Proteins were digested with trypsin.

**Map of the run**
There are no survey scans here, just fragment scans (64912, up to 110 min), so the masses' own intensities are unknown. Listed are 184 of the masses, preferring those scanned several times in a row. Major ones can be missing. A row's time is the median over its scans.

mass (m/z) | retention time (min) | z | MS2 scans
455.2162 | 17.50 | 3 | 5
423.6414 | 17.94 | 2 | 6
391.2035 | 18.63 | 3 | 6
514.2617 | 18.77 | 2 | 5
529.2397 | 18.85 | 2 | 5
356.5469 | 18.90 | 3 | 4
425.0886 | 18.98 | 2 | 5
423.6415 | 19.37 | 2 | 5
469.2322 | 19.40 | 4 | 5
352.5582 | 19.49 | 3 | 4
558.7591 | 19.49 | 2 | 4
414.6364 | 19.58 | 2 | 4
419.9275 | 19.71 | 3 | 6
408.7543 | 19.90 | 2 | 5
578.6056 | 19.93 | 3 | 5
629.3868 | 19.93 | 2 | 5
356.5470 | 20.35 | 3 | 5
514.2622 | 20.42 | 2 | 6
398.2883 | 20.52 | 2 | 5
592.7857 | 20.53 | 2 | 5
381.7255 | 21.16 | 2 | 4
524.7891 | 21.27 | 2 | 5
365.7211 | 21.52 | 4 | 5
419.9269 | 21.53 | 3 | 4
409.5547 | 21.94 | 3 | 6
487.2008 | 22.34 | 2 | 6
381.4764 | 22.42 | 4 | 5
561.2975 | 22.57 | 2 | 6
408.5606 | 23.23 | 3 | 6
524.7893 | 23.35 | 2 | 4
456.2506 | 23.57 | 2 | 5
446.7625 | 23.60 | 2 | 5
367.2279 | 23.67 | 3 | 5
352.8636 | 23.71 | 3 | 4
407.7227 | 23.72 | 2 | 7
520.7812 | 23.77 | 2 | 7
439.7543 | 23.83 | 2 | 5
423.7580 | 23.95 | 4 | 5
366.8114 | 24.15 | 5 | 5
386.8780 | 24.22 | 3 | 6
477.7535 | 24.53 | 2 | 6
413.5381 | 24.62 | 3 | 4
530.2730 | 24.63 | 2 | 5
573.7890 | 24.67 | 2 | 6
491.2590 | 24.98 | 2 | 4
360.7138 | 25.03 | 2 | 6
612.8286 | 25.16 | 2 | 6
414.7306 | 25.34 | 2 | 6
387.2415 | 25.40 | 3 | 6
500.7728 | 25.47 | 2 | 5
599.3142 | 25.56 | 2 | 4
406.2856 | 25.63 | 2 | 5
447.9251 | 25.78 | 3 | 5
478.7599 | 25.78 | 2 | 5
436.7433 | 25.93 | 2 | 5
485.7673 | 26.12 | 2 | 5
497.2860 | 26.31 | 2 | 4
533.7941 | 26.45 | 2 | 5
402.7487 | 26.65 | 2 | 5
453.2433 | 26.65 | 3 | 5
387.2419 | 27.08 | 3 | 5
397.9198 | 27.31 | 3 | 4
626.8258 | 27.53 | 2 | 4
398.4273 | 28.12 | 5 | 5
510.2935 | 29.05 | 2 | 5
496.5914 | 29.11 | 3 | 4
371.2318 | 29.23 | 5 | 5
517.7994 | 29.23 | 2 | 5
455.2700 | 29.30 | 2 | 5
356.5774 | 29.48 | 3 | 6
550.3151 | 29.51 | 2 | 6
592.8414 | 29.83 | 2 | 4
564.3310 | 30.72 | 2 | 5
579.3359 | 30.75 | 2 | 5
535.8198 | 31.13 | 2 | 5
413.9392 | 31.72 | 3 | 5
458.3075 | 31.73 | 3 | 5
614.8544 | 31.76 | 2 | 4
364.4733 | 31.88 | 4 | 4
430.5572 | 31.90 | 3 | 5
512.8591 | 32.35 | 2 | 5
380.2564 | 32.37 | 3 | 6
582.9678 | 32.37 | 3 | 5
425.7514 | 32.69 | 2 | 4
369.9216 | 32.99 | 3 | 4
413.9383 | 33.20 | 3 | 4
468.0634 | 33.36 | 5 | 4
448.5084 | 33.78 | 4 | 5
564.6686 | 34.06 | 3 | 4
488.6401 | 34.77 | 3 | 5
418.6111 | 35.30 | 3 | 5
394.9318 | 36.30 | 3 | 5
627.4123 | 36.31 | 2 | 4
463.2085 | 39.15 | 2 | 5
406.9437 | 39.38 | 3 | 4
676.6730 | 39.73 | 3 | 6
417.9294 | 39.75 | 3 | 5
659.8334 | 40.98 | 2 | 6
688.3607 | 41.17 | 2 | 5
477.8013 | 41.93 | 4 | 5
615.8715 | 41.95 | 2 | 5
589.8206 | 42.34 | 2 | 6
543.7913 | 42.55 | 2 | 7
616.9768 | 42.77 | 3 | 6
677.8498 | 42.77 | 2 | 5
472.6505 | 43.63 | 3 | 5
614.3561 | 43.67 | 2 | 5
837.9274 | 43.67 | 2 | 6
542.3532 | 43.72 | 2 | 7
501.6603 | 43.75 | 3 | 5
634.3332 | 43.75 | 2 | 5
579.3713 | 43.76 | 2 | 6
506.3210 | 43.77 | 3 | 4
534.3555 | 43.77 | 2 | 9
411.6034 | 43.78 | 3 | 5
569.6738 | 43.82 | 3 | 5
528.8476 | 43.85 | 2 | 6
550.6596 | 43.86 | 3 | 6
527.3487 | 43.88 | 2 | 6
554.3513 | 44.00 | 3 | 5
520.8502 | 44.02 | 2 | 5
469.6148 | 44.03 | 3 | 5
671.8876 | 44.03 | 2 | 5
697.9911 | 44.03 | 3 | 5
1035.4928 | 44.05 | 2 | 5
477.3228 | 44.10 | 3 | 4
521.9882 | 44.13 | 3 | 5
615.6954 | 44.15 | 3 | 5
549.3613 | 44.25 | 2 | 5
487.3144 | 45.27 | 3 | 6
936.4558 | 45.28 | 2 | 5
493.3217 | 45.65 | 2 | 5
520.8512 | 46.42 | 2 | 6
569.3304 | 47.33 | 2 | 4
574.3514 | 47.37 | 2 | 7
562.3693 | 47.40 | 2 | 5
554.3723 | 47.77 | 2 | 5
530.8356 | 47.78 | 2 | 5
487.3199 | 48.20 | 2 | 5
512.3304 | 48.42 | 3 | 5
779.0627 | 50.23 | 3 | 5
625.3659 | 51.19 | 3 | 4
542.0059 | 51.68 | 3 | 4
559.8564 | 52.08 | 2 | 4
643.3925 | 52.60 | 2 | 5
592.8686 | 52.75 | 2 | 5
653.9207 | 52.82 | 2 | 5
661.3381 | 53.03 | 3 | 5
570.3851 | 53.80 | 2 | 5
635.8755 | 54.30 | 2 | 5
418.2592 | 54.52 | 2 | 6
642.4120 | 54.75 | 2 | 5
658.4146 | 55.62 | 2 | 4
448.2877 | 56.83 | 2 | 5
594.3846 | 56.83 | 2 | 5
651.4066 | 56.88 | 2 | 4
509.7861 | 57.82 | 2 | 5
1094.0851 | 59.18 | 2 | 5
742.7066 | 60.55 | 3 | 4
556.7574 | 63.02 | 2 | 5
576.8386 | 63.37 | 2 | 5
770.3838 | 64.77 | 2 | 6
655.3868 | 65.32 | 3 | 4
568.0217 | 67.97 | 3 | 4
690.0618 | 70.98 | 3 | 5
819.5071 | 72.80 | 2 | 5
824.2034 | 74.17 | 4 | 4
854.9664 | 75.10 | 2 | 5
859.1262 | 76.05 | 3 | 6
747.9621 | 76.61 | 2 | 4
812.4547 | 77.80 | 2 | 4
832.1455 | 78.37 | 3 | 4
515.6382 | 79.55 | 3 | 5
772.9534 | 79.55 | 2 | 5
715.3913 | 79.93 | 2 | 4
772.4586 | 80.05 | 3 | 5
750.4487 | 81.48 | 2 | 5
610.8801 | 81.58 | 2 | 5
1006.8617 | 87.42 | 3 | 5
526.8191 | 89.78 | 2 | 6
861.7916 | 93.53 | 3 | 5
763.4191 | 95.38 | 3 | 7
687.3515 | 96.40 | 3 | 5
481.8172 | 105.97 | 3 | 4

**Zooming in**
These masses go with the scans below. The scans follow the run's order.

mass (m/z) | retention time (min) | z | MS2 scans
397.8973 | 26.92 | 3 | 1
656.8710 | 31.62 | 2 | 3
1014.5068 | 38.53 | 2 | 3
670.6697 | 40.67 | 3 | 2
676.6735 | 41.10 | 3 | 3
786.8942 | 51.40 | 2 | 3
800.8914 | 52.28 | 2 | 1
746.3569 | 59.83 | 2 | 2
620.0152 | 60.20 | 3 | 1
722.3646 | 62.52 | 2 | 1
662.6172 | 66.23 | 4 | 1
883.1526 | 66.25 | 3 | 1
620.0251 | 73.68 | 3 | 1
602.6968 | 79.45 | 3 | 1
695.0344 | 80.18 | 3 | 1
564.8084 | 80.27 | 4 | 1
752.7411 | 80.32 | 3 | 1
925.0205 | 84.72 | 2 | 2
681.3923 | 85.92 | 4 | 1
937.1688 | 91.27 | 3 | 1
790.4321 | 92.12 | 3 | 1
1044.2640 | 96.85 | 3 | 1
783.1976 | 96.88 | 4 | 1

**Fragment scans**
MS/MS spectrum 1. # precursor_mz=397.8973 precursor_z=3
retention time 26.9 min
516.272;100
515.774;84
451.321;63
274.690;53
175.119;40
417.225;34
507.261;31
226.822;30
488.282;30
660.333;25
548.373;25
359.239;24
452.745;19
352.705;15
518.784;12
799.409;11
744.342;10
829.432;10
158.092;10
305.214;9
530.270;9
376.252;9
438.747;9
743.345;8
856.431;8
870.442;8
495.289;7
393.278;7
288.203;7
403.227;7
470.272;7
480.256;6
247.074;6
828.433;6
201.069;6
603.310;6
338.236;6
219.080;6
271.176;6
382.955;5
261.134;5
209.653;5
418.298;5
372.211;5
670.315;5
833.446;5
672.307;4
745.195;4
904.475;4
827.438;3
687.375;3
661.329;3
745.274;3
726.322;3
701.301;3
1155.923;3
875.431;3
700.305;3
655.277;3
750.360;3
Peak annotations: 175.119 = y1; 288.203 = y2; 359.239 = y3; 488.282 = y4; 603.310 = y5; 660.333 = y6; 376.252 = b1; 352.705 = b4++; 833.446 = b5; 417.225 = b5++; 904.475 = b6; 452.745 = b6++; 158.092 = y1-NH3; 271.176 = y2-NH3; 470.272 = y4-H2O; 799.409 = y7-NH3; 687.375 = b4-NH3; 305.214 = whole tag
Putative peptide: [TMTpro]-ARGDEALR (prob. 99%)

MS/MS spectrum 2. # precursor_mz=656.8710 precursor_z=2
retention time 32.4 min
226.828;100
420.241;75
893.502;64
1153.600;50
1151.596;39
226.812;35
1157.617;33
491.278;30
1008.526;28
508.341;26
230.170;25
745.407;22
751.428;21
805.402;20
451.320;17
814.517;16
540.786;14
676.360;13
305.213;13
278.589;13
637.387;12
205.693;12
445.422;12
Peak annotations: 451.320 = y1; 508.341 = y2; 637.387 = y3; 751.428 = y4; 893.502 = y6; 420.241 = b1; 491.278 = b2; 676.360 = b4; 805.402 = b5; 305.213 = whole tag
Putative peptide: [TMTpro]-N[Deamidated]AANEGK[TMTpro] (prob. 99%)

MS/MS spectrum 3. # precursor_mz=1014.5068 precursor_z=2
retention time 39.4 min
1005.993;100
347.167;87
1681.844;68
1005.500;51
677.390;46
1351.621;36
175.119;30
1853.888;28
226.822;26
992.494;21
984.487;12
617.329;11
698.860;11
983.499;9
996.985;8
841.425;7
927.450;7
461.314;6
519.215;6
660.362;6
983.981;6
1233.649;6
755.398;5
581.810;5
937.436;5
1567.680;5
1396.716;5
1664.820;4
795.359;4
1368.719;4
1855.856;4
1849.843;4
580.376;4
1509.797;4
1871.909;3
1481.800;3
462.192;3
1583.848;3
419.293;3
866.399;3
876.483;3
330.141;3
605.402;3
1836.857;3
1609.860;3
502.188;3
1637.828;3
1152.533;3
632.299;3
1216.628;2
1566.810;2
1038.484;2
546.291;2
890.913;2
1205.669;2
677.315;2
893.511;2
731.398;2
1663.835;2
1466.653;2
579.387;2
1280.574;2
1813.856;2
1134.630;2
Peak annotations: 175.119 = y1; 347.167 = y3; 462.192 = y4; 519.215 = y5; 632.299 = y6; 795.359 = y7; 866.399 = y8; 937.436 = y9; 1038.484 = y10; 1152.533 = y11; 1280.574 = y12; 1351.621 = y13; 1466.653 = y14; 461.314 = b1; 677.390 = b3; 876.483 = b5; 581.810 = b8++; 1233.649 = b9; 617.329 = b9++; 1396.716 = b10; 698.860 = b10++; 1509.797 = b11; 755.398 = b11++; 1566.810 = b12; 1681.844 = b13; 841.425 = b13++; 1853.888 = b15; 927.450 = b15++; 330.141 = y3-NH3; 502.188 = y5-NH3; 660.362 = b3-NH3; 731.398 = b4-NH3; 1216.628 = b9-NH3; 1663.835 = b13-H2O; 1664.820 = b13-NH3; 1836.857 = b15-NH3; 1368.719 = a10; 1481.800 = a11; 1005.500 = prec-H2O++; 1005.993 = prec-NH3++
Putative peptide: [TMTpro]-RTDAQNTAAYIGN[Deamidated]GDR (prob. 99%)

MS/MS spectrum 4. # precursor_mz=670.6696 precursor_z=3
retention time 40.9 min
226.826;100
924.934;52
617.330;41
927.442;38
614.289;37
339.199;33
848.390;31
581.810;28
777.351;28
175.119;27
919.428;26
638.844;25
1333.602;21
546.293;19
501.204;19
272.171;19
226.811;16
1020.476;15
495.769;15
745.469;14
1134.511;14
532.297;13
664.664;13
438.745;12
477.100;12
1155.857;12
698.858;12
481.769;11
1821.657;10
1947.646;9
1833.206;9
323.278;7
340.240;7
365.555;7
Compared with scan 3, this peptide measures about 18.01 Da lighter. Shared peaks include that scan's b8++, b9++, b10++ and y1. Moved by the same mass: scan 3's y5 to 501.204, y6 to 614.289, y7 to 777.351, y8 to 848.390, y9 to 919.428.
Peak annotations: 175.119 = y1; 501.204 = y5; 614.289 = y6; 777.351 = y7; 848.390 = y8; 919.428 = y9; 1020.476 = y10; 1134.511 = y11; 1333.602 = y13; 339.199 = b3++; 438.745 = b5++; 495.769 = b6++; 546.293 = b7++; 581.810 = b8++; 617.330 = b9++; 698.858 = b10++; 664.664 = prec-H2O+++
Putative peptide: [TMTpro]-RTDAQNTAAYIGN[Ammonia-loss]GDR (prob. 70%); something unlisted (prob. 30%)

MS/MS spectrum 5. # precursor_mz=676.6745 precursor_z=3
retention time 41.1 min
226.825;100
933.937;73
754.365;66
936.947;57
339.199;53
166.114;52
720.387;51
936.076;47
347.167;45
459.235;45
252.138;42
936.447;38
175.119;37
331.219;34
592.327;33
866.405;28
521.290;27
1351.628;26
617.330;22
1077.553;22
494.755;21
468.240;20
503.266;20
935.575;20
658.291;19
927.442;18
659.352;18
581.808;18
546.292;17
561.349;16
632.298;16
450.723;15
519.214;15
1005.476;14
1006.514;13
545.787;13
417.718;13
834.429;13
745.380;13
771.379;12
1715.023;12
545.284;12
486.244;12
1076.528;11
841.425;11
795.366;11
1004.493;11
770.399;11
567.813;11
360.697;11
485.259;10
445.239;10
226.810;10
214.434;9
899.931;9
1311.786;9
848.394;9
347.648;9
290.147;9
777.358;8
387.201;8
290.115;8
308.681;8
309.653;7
Same neutral mass as scan 3, in a different charge state, but 2 min later. Shared peaks include that scan's b15++, y1, y3, y5, y6, y7, y8 and y13.
Peak annotations: 175.119 = y1; 290.147 = y2; 347.167 = y3; 519.214 = y5; 632.298 = y6; 795.366 = y7; 866.405 = y8; 1351.628 = y13; 339.199 = b3++; 546.292 = b7++; 581.808 = b8++; 617.330 = b9++; 841.425 = b13++; 927.442 = b15++; 777.358 = y7-H2O; 848.394 = y8-H2O
Putative peptide: [TMTpro]-RTDAQNTAAYIGN[Deamidated]GDR (prob. 99%)

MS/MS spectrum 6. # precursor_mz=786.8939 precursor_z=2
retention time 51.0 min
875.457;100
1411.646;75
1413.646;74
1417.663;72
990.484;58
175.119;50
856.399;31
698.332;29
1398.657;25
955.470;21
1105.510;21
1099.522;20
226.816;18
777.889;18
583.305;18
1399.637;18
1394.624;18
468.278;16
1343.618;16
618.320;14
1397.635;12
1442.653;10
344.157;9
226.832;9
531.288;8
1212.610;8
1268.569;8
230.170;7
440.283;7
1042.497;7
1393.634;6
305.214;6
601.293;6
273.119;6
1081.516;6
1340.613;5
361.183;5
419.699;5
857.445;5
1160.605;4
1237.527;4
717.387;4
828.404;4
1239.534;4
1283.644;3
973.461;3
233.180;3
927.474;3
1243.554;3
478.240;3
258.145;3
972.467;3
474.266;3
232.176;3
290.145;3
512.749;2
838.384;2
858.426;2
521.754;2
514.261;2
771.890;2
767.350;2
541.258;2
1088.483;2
Peak annotations: 175.119 = y1; 290.145 = y2; 361.183 = y3; 474.266 = y4; 531.288 = y5; 618.320 = y6; 717.387 = y7; 875.457 = y9; 990.484 = y10; 1105.510 = y11; 468.278 = b1; 583.305 = b2; 698.332 = b3; 856.399 = b5; 955.470 = b6; 1042.497 = b7; 1099.522 = b8; 1212.610 = b9; 1283.644 = b10; 1398.657 = b11; 273.119 = y2-NH3; 344.157 = y3-NH3; 514.261 = y5-NH3; 601.293 = y6-NH3; 857.445 = y9-H2O; 858.426 = y9-NH3; 972.467 = y10-H2O; 973.461 = y10-NH3; 1088.483 = y11-NH3; 767.350 = b4-H2O; 838.384 = b5-H2O; 1081.516 = b8-H2O; 440.283 = a1; 828.404 = a5; 927.474 = a6; 777.889 = prec-H2O++; 258.145 = SAV internal; 305.214 = whole tag
Putative peptide: [TMTpro]-YDDSAVSGIADR (prob. 99%)

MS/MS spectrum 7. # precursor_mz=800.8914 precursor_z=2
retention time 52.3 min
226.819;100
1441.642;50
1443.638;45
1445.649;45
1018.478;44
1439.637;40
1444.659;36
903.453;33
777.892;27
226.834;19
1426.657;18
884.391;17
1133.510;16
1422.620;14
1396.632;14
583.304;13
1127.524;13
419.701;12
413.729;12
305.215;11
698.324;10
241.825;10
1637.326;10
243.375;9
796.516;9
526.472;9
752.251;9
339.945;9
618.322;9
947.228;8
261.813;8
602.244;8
Compared with scan 6, this peptide measures about 27.99 Da heavier. Recurring here: that scan's b2, b3 and y6. Moved by the same mass: scan 6's b5 to 884.391, b8 to 1127.524, b11 to 1426.657, y9 to 903.453, y10 to 1018.478.
Peak annotations: 618.322 = y6; 903.453 = y9; 1018.478 = y10; 1133.510 = y11; 583.304 = b2; 698.324 = b3; 884.391 = b5; 1127.524 = b8; 1426.657 = b11; 305.215 = whole tag
Putative peptide: [TMTpro]-YDDS[Formyl]AVSGIADR (prob. 90%)

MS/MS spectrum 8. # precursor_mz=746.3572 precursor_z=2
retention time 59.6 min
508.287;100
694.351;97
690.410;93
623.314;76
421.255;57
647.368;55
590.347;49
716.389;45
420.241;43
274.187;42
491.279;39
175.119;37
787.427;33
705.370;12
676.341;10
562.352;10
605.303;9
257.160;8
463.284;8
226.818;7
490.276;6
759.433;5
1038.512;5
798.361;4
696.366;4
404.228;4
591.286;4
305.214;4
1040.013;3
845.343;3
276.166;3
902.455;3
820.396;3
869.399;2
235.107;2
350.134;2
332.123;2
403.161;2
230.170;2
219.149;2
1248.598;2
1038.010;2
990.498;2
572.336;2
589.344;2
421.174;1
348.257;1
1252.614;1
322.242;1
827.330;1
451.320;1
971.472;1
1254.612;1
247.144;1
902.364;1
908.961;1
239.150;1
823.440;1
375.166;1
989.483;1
Peak annotations: 175.119 = y1; 274.187 = y2; 421.255 = y3; 508.287 = y4; 623.314 = y5; 694.351 = y6; 845.343 = y7; 902.364 = y8; 420.241 = b1; 491.279 = b2; 590.347 = b3; 647.368 = b4; 798.361 = b5; 869.399 = b6; 257.160 = y2-NH3; 404.228 = y3-NH3; 490.276 = y4-H2O; 605.303 = y5-H2O; 676.341 = y6-H2O; 827.330 = y7-H2O; 572.336 = b3-H2O; 463.284 = a2; 562.352 = a3; 219.149 = FV-CO internal; 235.107 = SF internal; 247.144 = FV internal; 332.123 = DSF-H2O internal; 350.134 = DSF internal; 421.174 = ADSF internal; 305.214 = whole tag
Putative peptide: [TMTpro]-DAVGC[Trioxidation]ADSFVR (prob. 90%)

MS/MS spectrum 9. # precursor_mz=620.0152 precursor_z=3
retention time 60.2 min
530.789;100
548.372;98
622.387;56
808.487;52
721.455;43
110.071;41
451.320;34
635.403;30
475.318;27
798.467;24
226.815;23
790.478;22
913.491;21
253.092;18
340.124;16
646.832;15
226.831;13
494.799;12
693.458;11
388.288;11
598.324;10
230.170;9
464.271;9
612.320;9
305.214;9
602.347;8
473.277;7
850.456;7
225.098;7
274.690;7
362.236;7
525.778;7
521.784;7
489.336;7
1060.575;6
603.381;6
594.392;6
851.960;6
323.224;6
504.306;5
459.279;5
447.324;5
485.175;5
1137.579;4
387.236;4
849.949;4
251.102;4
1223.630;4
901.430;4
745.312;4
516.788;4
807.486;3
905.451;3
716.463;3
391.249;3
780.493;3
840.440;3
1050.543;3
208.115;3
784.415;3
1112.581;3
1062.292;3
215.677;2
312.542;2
Peak annotations: 451.320 = y1; 548.372 = y2; 274.690 = y2++; 635.403 = y3; 798.467 = y4; 913.491 = y5; 1050.543 = y6; 525.778 = y6++; 1137.579 = y7; 362.236 = b1; 475.318 = b2; 622.387 = b3; 721.455 = b4; 808.487 = b5; 473.277 = b6++; 1060.575 = b7; 530.789 = b7++; 1223.630 = b8; 612.320 = b8++; 790.478 = b5-H2O; 464.271 = b6-H2O++; 521.784 = b7-H2O++; 646.832 = b9-H2O++; 447.324 = a2; 594.392 = a3; 693.458 = a4; 780.493 = a5; 225.098 = SH internal; 251.102 = YS internal; 253.092 = HD internal; 340.124 = SHD internal; 110.071 = immonium H; 305.214 = whole tag
Putative peptide: [TMTpro]-GIFVSHDYSPK[TMTpro] (prob. 99%)

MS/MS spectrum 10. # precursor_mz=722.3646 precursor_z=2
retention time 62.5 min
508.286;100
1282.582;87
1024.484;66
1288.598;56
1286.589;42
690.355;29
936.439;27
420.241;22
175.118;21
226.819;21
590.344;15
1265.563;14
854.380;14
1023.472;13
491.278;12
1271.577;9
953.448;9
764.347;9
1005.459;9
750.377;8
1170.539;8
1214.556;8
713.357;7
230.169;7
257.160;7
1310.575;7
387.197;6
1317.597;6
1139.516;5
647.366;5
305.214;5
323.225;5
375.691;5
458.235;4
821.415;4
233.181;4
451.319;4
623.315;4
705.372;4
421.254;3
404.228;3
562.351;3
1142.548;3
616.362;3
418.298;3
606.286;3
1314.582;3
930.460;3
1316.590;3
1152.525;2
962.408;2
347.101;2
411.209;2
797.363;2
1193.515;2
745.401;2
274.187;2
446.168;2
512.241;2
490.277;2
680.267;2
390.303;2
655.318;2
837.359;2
Compared with scan 8, this peptide measures about 47.99 Da lighter. The peaks in common include that scan's b2, b3, b4, y1, y2, y3, y4 and y5. Moved by the same mass: that scan's b5 to 750.377, b6 to 821.415, y7 to 797.363, y8 to 854.380.
Peak annotations: 175.118 = y1; 274.187 = y2; 421.254 = y3; 508.286 = y4; 623.315 = y5; 797.363 = y7; 854.380 = y8; 953.448 = y9; 1024.484 = y10; 420.241 = b1; 491.278 = b2; 590.344 = b3; 647.366 = b4; 750.377 = b5; 821.415 = b6; 936.439 = b7; 1023.472 = b8; 1170.539 = b9; 257.160 = y2-NH3; 404.228 = y3-NH3; 490.277 = y4-H2O; 606.286 = y5-NH3; 837.359 = y8-NH3; 1005.459 = b8-H2O; 1152.525 = b9-H2O; 562.351 = a3; 1142.548 = a9; 713.357 = prec-H2O++; 347.101 = GCAD internal; 305.214 = whole tag
Putative peptide: [TMTpro]-DAVGCADSFVR (prob. 99%)

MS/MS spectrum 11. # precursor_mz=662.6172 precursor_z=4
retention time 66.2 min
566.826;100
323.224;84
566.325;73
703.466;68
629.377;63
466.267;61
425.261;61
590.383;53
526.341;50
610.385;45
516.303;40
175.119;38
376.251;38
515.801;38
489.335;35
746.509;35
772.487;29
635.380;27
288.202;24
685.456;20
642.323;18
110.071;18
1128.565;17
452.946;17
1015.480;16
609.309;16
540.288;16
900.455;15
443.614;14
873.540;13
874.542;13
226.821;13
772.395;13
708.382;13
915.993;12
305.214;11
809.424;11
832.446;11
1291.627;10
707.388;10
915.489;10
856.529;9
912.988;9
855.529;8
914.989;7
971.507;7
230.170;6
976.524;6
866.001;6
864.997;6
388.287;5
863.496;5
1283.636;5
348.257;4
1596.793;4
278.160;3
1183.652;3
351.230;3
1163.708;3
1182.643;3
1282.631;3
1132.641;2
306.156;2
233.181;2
Peak annotations: 175.119 = y1; 772.395 = y6; 900.455 = y7; 1015.480 = y8; 1128.565 = y9; 1291.627 = y10; 526.341 = b4++; 610.385 = b6++; 452.946 = b7+++; 110.071 = immonium H; 305.214 = whole tag
Putative peptide: [TMTpro]-SQVK[TMTpro]PAHYLDQSLFYSR (prob. 99%)

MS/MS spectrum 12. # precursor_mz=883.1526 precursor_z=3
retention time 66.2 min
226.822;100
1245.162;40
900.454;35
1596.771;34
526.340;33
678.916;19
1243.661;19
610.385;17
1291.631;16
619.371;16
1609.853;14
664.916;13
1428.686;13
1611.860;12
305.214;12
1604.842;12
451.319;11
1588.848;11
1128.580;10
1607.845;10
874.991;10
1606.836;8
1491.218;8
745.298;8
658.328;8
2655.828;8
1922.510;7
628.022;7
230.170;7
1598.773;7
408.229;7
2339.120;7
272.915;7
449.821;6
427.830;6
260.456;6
The same neutral mass as scan 11, at another charge and at about the same time. Recurring here: that scan's b4++, b6++, y7 and y10.
Peak annotations: 900.454 = y7; 1291.631 = y10; 1428.686 = y11; 1596.771 = y13; 619.371 = b3; 526.340 = b4++; 610.385 = b6++; 678.916 = b7++; 305.214 = whole tag
Putative peptide: [TMTpro]-SQVK[TMTpro]PAHYLDQSLFYSR (prob. 90%)

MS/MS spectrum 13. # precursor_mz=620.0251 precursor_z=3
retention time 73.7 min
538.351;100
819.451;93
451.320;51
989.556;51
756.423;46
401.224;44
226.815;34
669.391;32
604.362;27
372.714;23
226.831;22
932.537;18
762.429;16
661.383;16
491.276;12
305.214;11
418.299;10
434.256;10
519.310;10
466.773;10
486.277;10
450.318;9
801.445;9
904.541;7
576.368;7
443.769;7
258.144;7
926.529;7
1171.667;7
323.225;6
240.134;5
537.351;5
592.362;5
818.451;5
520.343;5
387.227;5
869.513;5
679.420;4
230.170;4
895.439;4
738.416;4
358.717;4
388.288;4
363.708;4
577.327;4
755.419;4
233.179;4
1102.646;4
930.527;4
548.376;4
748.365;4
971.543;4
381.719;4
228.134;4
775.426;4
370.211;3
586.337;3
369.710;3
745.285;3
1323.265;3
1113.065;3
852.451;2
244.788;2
Peak annotations: 451.320 = y1; 538.351 = y2; 669.391 = y3; 756.423 = y4; 869.513 = y5; 926.529 = y6; 434.256 = b1; 491.276 = b2; 604.362 = b3; 661.383 = b4; 762.429 = b5; 819.451 = b6; 932.537 = b7; 989.556 = b8; 1102.646 = b9; 520.343 = y2-H2O; 738.416 = y4-H2O; 369.710 = y4-H2O++; 801.445 = b6-H2O; 971.543 = b8-H2O; 1171.667 = b10-H2O; 576.368 = a3; 904.541 = a7; 228.134 = GLG internal; 240.134 = GLS-H2O internal; 258.144 = GLS internal; 305.214 = whole tag
Putative peptide: [TMTpro]-EGLGTGLGLSMSK[TMTpro] (prob. 99%)

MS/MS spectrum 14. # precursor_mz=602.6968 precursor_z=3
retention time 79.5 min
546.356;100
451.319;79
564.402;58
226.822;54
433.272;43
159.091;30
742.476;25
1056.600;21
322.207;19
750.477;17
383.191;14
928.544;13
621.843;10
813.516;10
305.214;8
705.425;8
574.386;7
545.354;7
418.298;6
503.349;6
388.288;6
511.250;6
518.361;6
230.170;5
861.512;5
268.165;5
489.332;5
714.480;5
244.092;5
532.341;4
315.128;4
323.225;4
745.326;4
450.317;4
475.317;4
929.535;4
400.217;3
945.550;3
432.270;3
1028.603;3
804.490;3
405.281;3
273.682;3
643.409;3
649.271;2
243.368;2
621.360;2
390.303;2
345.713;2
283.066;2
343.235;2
Peak annotations: 451.319 = y1; 564.402 = y2; 750.477 = y3; 433.272 = b1; 546.356 = b2; 643.409 = b3; 742.476 = b4; 813.516 = b5; 928.544 = b6; 1056.600 = b7; 861.512 = y4-NH3; 405.281 = a1; 518.361 = a2; 714.480 = a4; 1028.603 = a7; 244.092 = DQ internal; 268.165 = PVA internal; 315.128 = ADQ internal; 383.191 = PVAD internal; 511.250 = PVADQ internal; 159.091 = immonium W; 305.214 = whole tag
Putative peptide: [TMTpro]-QIPVADQWLK[TMTpro] (prob. 99%)

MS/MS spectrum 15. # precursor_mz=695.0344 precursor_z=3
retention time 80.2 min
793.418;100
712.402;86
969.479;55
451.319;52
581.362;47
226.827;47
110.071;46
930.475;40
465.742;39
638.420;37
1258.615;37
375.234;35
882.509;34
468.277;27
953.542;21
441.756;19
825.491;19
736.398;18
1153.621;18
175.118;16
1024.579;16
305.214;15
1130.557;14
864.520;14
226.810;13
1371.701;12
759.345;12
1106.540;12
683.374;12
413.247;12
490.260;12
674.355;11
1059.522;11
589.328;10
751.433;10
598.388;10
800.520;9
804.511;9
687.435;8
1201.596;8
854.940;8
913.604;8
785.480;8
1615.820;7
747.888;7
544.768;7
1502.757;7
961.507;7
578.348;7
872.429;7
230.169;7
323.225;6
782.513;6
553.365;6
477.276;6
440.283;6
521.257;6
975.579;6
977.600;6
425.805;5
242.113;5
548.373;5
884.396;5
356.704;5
Peak annotations: 175.118 = y1; 375.234 = y3; 490.260 = y4; 589.328 = y5; 736.398 = y6; 793.418 = y7; 930.475 = y8; 465.742 = y8++; 1059.522 = y9; 1130.557 = y10; 1201.596 = y11; 1258.615 = y12; 1371.701 = y13; 1615.820 = y15; 468.277 = b1; 581.362 = b2; 712.402 = b3; 825.491 = b4; 882.509 = b5; 953.542 = b6; 1024.579 = b7; 1153.621 = b8; 674.355 = b10++; 747.888 = b11++; 854.940 = b13++; 521.257 = y9-H2O++; 440.283 = a1; 553.365 = a2; 110.071 = immonium H; 305.214 = whole tag
Putative peptide: [TMTpro]-YLMIGAAEHGFVDTVR (prob. 99%)

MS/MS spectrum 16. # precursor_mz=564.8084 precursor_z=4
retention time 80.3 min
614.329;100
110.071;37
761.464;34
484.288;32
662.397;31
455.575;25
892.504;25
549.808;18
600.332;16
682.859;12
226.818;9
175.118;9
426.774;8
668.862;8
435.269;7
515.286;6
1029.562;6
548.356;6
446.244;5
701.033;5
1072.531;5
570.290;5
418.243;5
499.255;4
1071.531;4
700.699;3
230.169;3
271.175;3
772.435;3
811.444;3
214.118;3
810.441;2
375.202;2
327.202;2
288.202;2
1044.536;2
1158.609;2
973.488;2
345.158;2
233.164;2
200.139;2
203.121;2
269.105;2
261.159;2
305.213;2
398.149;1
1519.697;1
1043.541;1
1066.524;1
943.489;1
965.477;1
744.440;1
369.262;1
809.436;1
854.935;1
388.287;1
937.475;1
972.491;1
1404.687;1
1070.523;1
Peak annotations: 175.118 = y1; 288.202 = y2; 435.269 = y3; 548.356 = y4; 662.397 = y5; 761.464 = y6; 892.504 = y7; 1029.562 = y8; 515.286 = y8++; 1158.609 = y9; 1519.697 = y12; 369.262 = b1++; 426.774 = b2++; 484.288 = b3++; 549.808 = b4++; 614.329 = b5++; 682.859 = b6++; 455.575 = b6+++; 499.255 = b7+++; 854.935 = b9++; 570.290 = b9+++; 271.175 = y2-NH3; 418.243 = y3-NH3; 744.440 = y6-NH3; 214.118 = VN internal; 233.164 = IF-CO internal; 261.159 = IF internal; 269.105 = HM internal; 327.202 = VNI internal; 345.158 = MVN internal; 375.202 = NIF internal; 398.149 = MEH internal; 110.071 = immonium H; 305.213 = whole tag
Putative peptide: [TMTpro]-K[TMTpro]DDMEHMVNIFIR (prob. 99%)

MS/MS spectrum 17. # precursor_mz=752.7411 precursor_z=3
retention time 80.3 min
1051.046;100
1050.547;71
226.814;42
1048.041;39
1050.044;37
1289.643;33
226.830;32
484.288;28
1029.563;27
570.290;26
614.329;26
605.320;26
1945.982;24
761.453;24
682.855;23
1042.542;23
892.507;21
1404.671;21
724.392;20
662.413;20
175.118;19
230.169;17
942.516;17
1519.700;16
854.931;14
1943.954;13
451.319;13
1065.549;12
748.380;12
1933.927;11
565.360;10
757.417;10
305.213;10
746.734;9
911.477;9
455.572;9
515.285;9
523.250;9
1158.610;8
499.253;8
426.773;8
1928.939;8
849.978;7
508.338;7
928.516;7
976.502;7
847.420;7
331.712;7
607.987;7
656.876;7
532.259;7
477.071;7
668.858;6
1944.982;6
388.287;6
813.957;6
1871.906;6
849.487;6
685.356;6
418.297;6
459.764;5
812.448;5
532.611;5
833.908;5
Same neutral mass as scan 16, at another charge and at about the same time. The peaks in common include that scan's b6++, b9++, y1, y7, y8, y8++, y9 and y12.
Peak annotations: 175.118 = y1; 892.507 = y7; 1029.563 = y8; 515.285 = y8++; 1158.610 = y9; 1289.643 = y10; 1404.671 = y11; 1519.700 = y12; 426.773 = b2++; 484.288 = b3++; 614.329 = b5++; 682.855 = b6++; 748.380 = b7++; 854.931 = b9++; 911.477 = b10++; 605.320 = b5-H2O++; 976.502 = b11-NH3++; 746.734 = prec-H2O+++; 305.213 = whole tag
Putative peptide: [TMTpro]-K[TMTpro]DDMEHMVNIFIR (prob. 99%)

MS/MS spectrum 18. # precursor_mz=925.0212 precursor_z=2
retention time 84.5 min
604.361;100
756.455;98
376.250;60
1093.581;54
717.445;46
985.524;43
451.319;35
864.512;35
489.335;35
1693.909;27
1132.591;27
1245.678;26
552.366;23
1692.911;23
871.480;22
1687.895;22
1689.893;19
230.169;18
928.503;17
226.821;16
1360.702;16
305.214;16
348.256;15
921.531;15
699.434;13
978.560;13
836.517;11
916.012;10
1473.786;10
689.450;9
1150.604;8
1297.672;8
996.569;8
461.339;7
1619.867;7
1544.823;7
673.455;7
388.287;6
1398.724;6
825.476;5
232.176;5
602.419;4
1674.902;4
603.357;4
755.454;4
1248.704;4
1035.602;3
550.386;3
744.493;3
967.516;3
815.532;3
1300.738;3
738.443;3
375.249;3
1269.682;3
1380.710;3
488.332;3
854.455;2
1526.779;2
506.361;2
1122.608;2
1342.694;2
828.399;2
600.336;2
Peak annotations: 451.319 = y1; 552.366 = y2; 699.434 = y3; 756.455 = y4; 871.480 = y5; 928.503 = y6; 985.524 = y7; 1132.591 = y8; 1245.678 = y9; 1360.702 = y10; 1473.786 = y11; 376.250 = b1; 489.335 = b2; 604.361 = b3; 717.445 = b4; 864.512 = b5; 921.531 = b6; 978.560 = b7; 1093.581 = b8; 1150.604 = b9; 1297.672 = b10; 1398.724 = b11; 738.443 = y4-H2O; 854.455 = y5-NH3; 967.516 = y7-H2O; 1342.694 = y10-H2O; 1380.710 = b11-H2O; 348.256 = a1; 461.339 = a2; 689.450 = a4; 836.517 = a5; 1122.608 = a9; 1269.682 = a10; 916.012 = prec-H2O++; 305.214 = whole tag
Putative peptide: [TMTpro]-AIDLFGGN[Deamidated]GFTK[TMTpro] (prob. 99%)

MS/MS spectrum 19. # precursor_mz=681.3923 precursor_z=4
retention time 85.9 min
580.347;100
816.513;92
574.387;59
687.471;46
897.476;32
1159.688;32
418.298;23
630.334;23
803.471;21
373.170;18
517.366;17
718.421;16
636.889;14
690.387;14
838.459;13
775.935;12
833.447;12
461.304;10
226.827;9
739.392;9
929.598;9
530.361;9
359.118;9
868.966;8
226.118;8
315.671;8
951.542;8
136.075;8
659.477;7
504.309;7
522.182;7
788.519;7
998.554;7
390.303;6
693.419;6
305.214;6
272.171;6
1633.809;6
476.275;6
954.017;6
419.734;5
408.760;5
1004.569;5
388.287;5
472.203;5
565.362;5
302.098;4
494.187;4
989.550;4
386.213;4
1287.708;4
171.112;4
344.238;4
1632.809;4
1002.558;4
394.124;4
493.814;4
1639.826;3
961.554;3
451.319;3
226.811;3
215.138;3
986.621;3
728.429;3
Peak annotations: 272.171 = y2; 386.213 = y3; 630.334 = y5; 315.671 = y5++; 1159.688 = y7; 580.347 = y7++; 636.889 = y8++; 718.421 = y9++; 775.935 = y10++; 833.447 = y11++; 868.966 = y12++; 897.476 = y13++; 954.017 = y14++; 418.298 = b1; 517.366 = b2; 574.387 = b3; 687.471 = b4; 816.513 = b5; 929.598 = b6; 986.621 = b7; 1287.708 = b10; 390.303 = a1; 659.477 = a4; 788.519 = a5; 171.112 = GL internal; 302.098 = ADD internal; 359.118 = GADD internal; 394.124 = DDY internal; 530.361 = PK[TMTpro] internal; 136.075 = immonium Y; 305.214 = whole tag
Putative peptide: [TMTpro]-IVGLEIGADDYIPK[TMTpro]PFNPR (prob. 99%)
Apparently also in the isolation window: [TMTpro]-GAAWLWPQE (2+), giving 373.170 = y3; 504.309 = b3; 690.387 = b4; 803.471 = b5; 989.550 = b6

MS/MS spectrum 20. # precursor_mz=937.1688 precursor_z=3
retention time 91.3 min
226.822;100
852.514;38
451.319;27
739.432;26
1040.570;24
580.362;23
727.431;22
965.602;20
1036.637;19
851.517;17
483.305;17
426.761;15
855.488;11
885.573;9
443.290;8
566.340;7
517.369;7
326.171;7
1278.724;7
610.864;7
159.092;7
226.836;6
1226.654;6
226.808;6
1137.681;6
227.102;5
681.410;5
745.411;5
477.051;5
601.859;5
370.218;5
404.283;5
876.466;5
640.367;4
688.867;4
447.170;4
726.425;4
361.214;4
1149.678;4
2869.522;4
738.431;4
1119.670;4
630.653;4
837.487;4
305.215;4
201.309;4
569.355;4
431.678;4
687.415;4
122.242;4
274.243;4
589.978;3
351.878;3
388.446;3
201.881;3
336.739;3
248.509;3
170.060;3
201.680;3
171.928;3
Peak annotations: 451.319 = y1; 580.362 = y2; 727.431 = y3; 855.488 = y4; 1040.570 = y6; 1226.654 = y7; 640.367 = b3; 739.432 = b4; 852.514 = b5; 965.602 = b6; 1036.637 = b7; 1137.681 = b8; 837.487 = y4-H2O; 1119.670 = b8-H2O; 447.170 = TTED internal; 159.092 = immonium W; 305.215 = whole tag
Putative peptide: [TMTpro]-FTSVILATTEDTWGQQFEK[TMTpro] (prob. 99%)
Apparently also in the isolation window: [TMTpro]-VIPSIAYTEPEVAWVGLTEK[TMTpro] (3+), giving 517.369 = b2; 681.410 = y3; 851.517 = y5; 885.573 = b6; 1149.678 = b8; 1278.724 = b9

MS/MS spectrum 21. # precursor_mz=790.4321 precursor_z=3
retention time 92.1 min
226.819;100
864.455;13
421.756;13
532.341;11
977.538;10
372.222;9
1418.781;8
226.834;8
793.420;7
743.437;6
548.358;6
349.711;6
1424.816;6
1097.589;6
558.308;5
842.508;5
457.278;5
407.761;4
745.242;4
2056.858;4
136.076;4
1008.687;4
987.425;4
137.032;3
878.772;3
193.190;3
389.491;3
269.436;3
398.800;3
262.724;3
Peak annotations: 793.420 = y7; 864.455 = y8; 977.538 = y9; 532.341 = b2; 743.437 = b4; 842.508 = b5; 1097.589 = b8-H2O; 136.076 = immonium Y
Putative peptide: [TMTpro]-LNPNVADSYILAAEVFTAR selected as M+1 (prob. 90%)

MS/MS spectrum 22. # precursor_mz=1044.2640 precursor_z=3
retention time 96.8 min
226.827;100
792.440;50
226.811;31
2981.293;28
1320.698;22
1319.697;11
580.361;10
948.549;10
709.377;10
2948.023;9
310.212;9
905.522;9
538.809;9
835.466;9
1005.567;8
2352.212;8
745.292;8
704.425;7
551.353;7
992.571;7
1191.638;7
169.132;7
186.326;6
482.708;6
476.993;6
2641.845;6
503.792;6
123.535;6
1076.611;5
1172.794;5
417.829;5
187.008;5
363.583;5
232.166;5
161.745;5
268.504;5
Peak annotations: 580.361 = y2; 792.440 = y4; 905.522 = y5; 704.425 = b5; 835.466 = b6; 948.549 = b7; 1005.567 = b8; 1076.611 = b9; 1191.638 = b10; 1319.697 = b11; 310.212 = PVI internal; 551.353 = PVILQ internal; 1320.698 = b11 isotope
Putative peptide: [TMTpro]-IASGAMLGADQPVILQLLEIPDEK[TMTpro] selected as M+1 (prob. 90%)

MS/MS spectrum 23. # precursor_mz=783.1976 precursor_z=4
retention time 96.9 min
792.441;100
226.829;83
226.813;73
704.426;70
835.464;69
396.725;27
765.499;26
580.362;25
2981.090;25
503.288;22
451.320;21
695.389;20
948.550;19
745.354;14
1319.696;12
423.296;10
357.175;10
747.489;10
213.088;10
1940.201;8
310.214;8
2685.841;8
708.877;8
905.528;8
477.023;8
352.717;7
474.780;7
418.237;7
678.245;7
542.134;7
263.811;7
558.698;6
Peak annotations: 451.320 = y1; 580.362 = y2; 695.389 = y3; 792.441 = y4; 396.725 = y4++; 905.528 = y5; 704.426 = b5; 835.464 = b6; 948.550 = b7; 1319.696 = b11; 213.088 = PD internal; 310.214 = PVI internal; 357.175 = LGAD internal; 423.296 = PVIL internal
Putative peptide: [TMTpro]-IASGAMLGADQPVILQLLEIPDEK[TMTpro] (prob. 90%)

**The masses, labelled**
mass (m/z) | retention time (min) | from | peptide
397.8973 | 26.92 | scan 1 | [TMTpro]-ARGDEALR
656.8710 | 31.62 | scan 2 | [TMTpro]-N[Deamidated]AANEGK[TMTpro]
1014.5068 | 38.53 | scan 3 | [TMTpro]-RTDAQNTAAYIGN[Deamidated]GDR
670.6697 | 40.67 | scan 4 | [TMTpro]-RTDAQNTAAYIGN[Ammonia-loss]GDR (uncertain)
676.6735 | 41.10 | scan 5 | [TMTpro]-RTDAQNTAAYIGN[Deamidated]GDR
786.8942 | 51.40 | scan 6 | [TMTpro]-YDDSAVSGIADR
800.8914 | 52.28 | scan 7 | [TMTpro]-YDDS[Formyl]AVSGIADR
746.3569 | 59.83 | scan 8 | [TMTpro]-DAVGC[Trioxidation]ADSFVR
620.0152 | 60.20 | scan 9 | [TMTpro]-GIFVSHDYSPK[TMTpro]
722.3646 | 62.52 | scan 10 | [TMTpro]-DAVGCADSFVR
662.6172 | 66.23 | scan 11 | [TMTpro]-SQVK[TMTpro]PAHYLDQSLFYSR
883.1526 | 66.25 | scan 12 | [TMTpro]-SQVK[TMTpro]PAHYLDQSLFYSR
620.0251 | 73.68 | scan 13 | [TMTpro]-EGLGTGLGLSMSK[TMTpro]
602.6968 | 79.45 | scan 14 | [TMTpro]-QIPVADQWLK[TMTpro]
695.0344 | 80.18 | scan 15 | [TMTpro]-YLMIGAAEHGFVDTVR
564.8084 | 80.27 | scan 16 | [TMTpro]-K[TMTpro]DDMEHMVNIFIR
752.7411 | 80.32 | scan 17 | [TMTpro]-K[TMTpro]DDMEHMVNIFIR
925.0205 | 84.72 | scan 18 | [TMTpro]-AIDLFGGN[Deamidated]GFTK[TMTpro]
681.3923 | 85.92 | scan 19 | [TMTpro]-IVGLEIGADDYIPK[TMTpro]PFNPR
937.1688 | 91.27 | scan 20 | [TMTpro]-FTSVILATTEDTWGQQFEK[TMTpro]
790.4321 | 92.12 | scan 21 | [TMTpro]-LNPNVADSYILAAEVFTAR selected as M+1
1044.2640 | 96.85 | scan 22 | [TMTpro]-IASGAMLGADQPVILQLLEIPDEK[TMTpro] selected as M+1
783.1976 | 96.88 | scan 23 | [TMTpro]-IASGAMLGADQPVILQLLEIPDEK[TMTpro]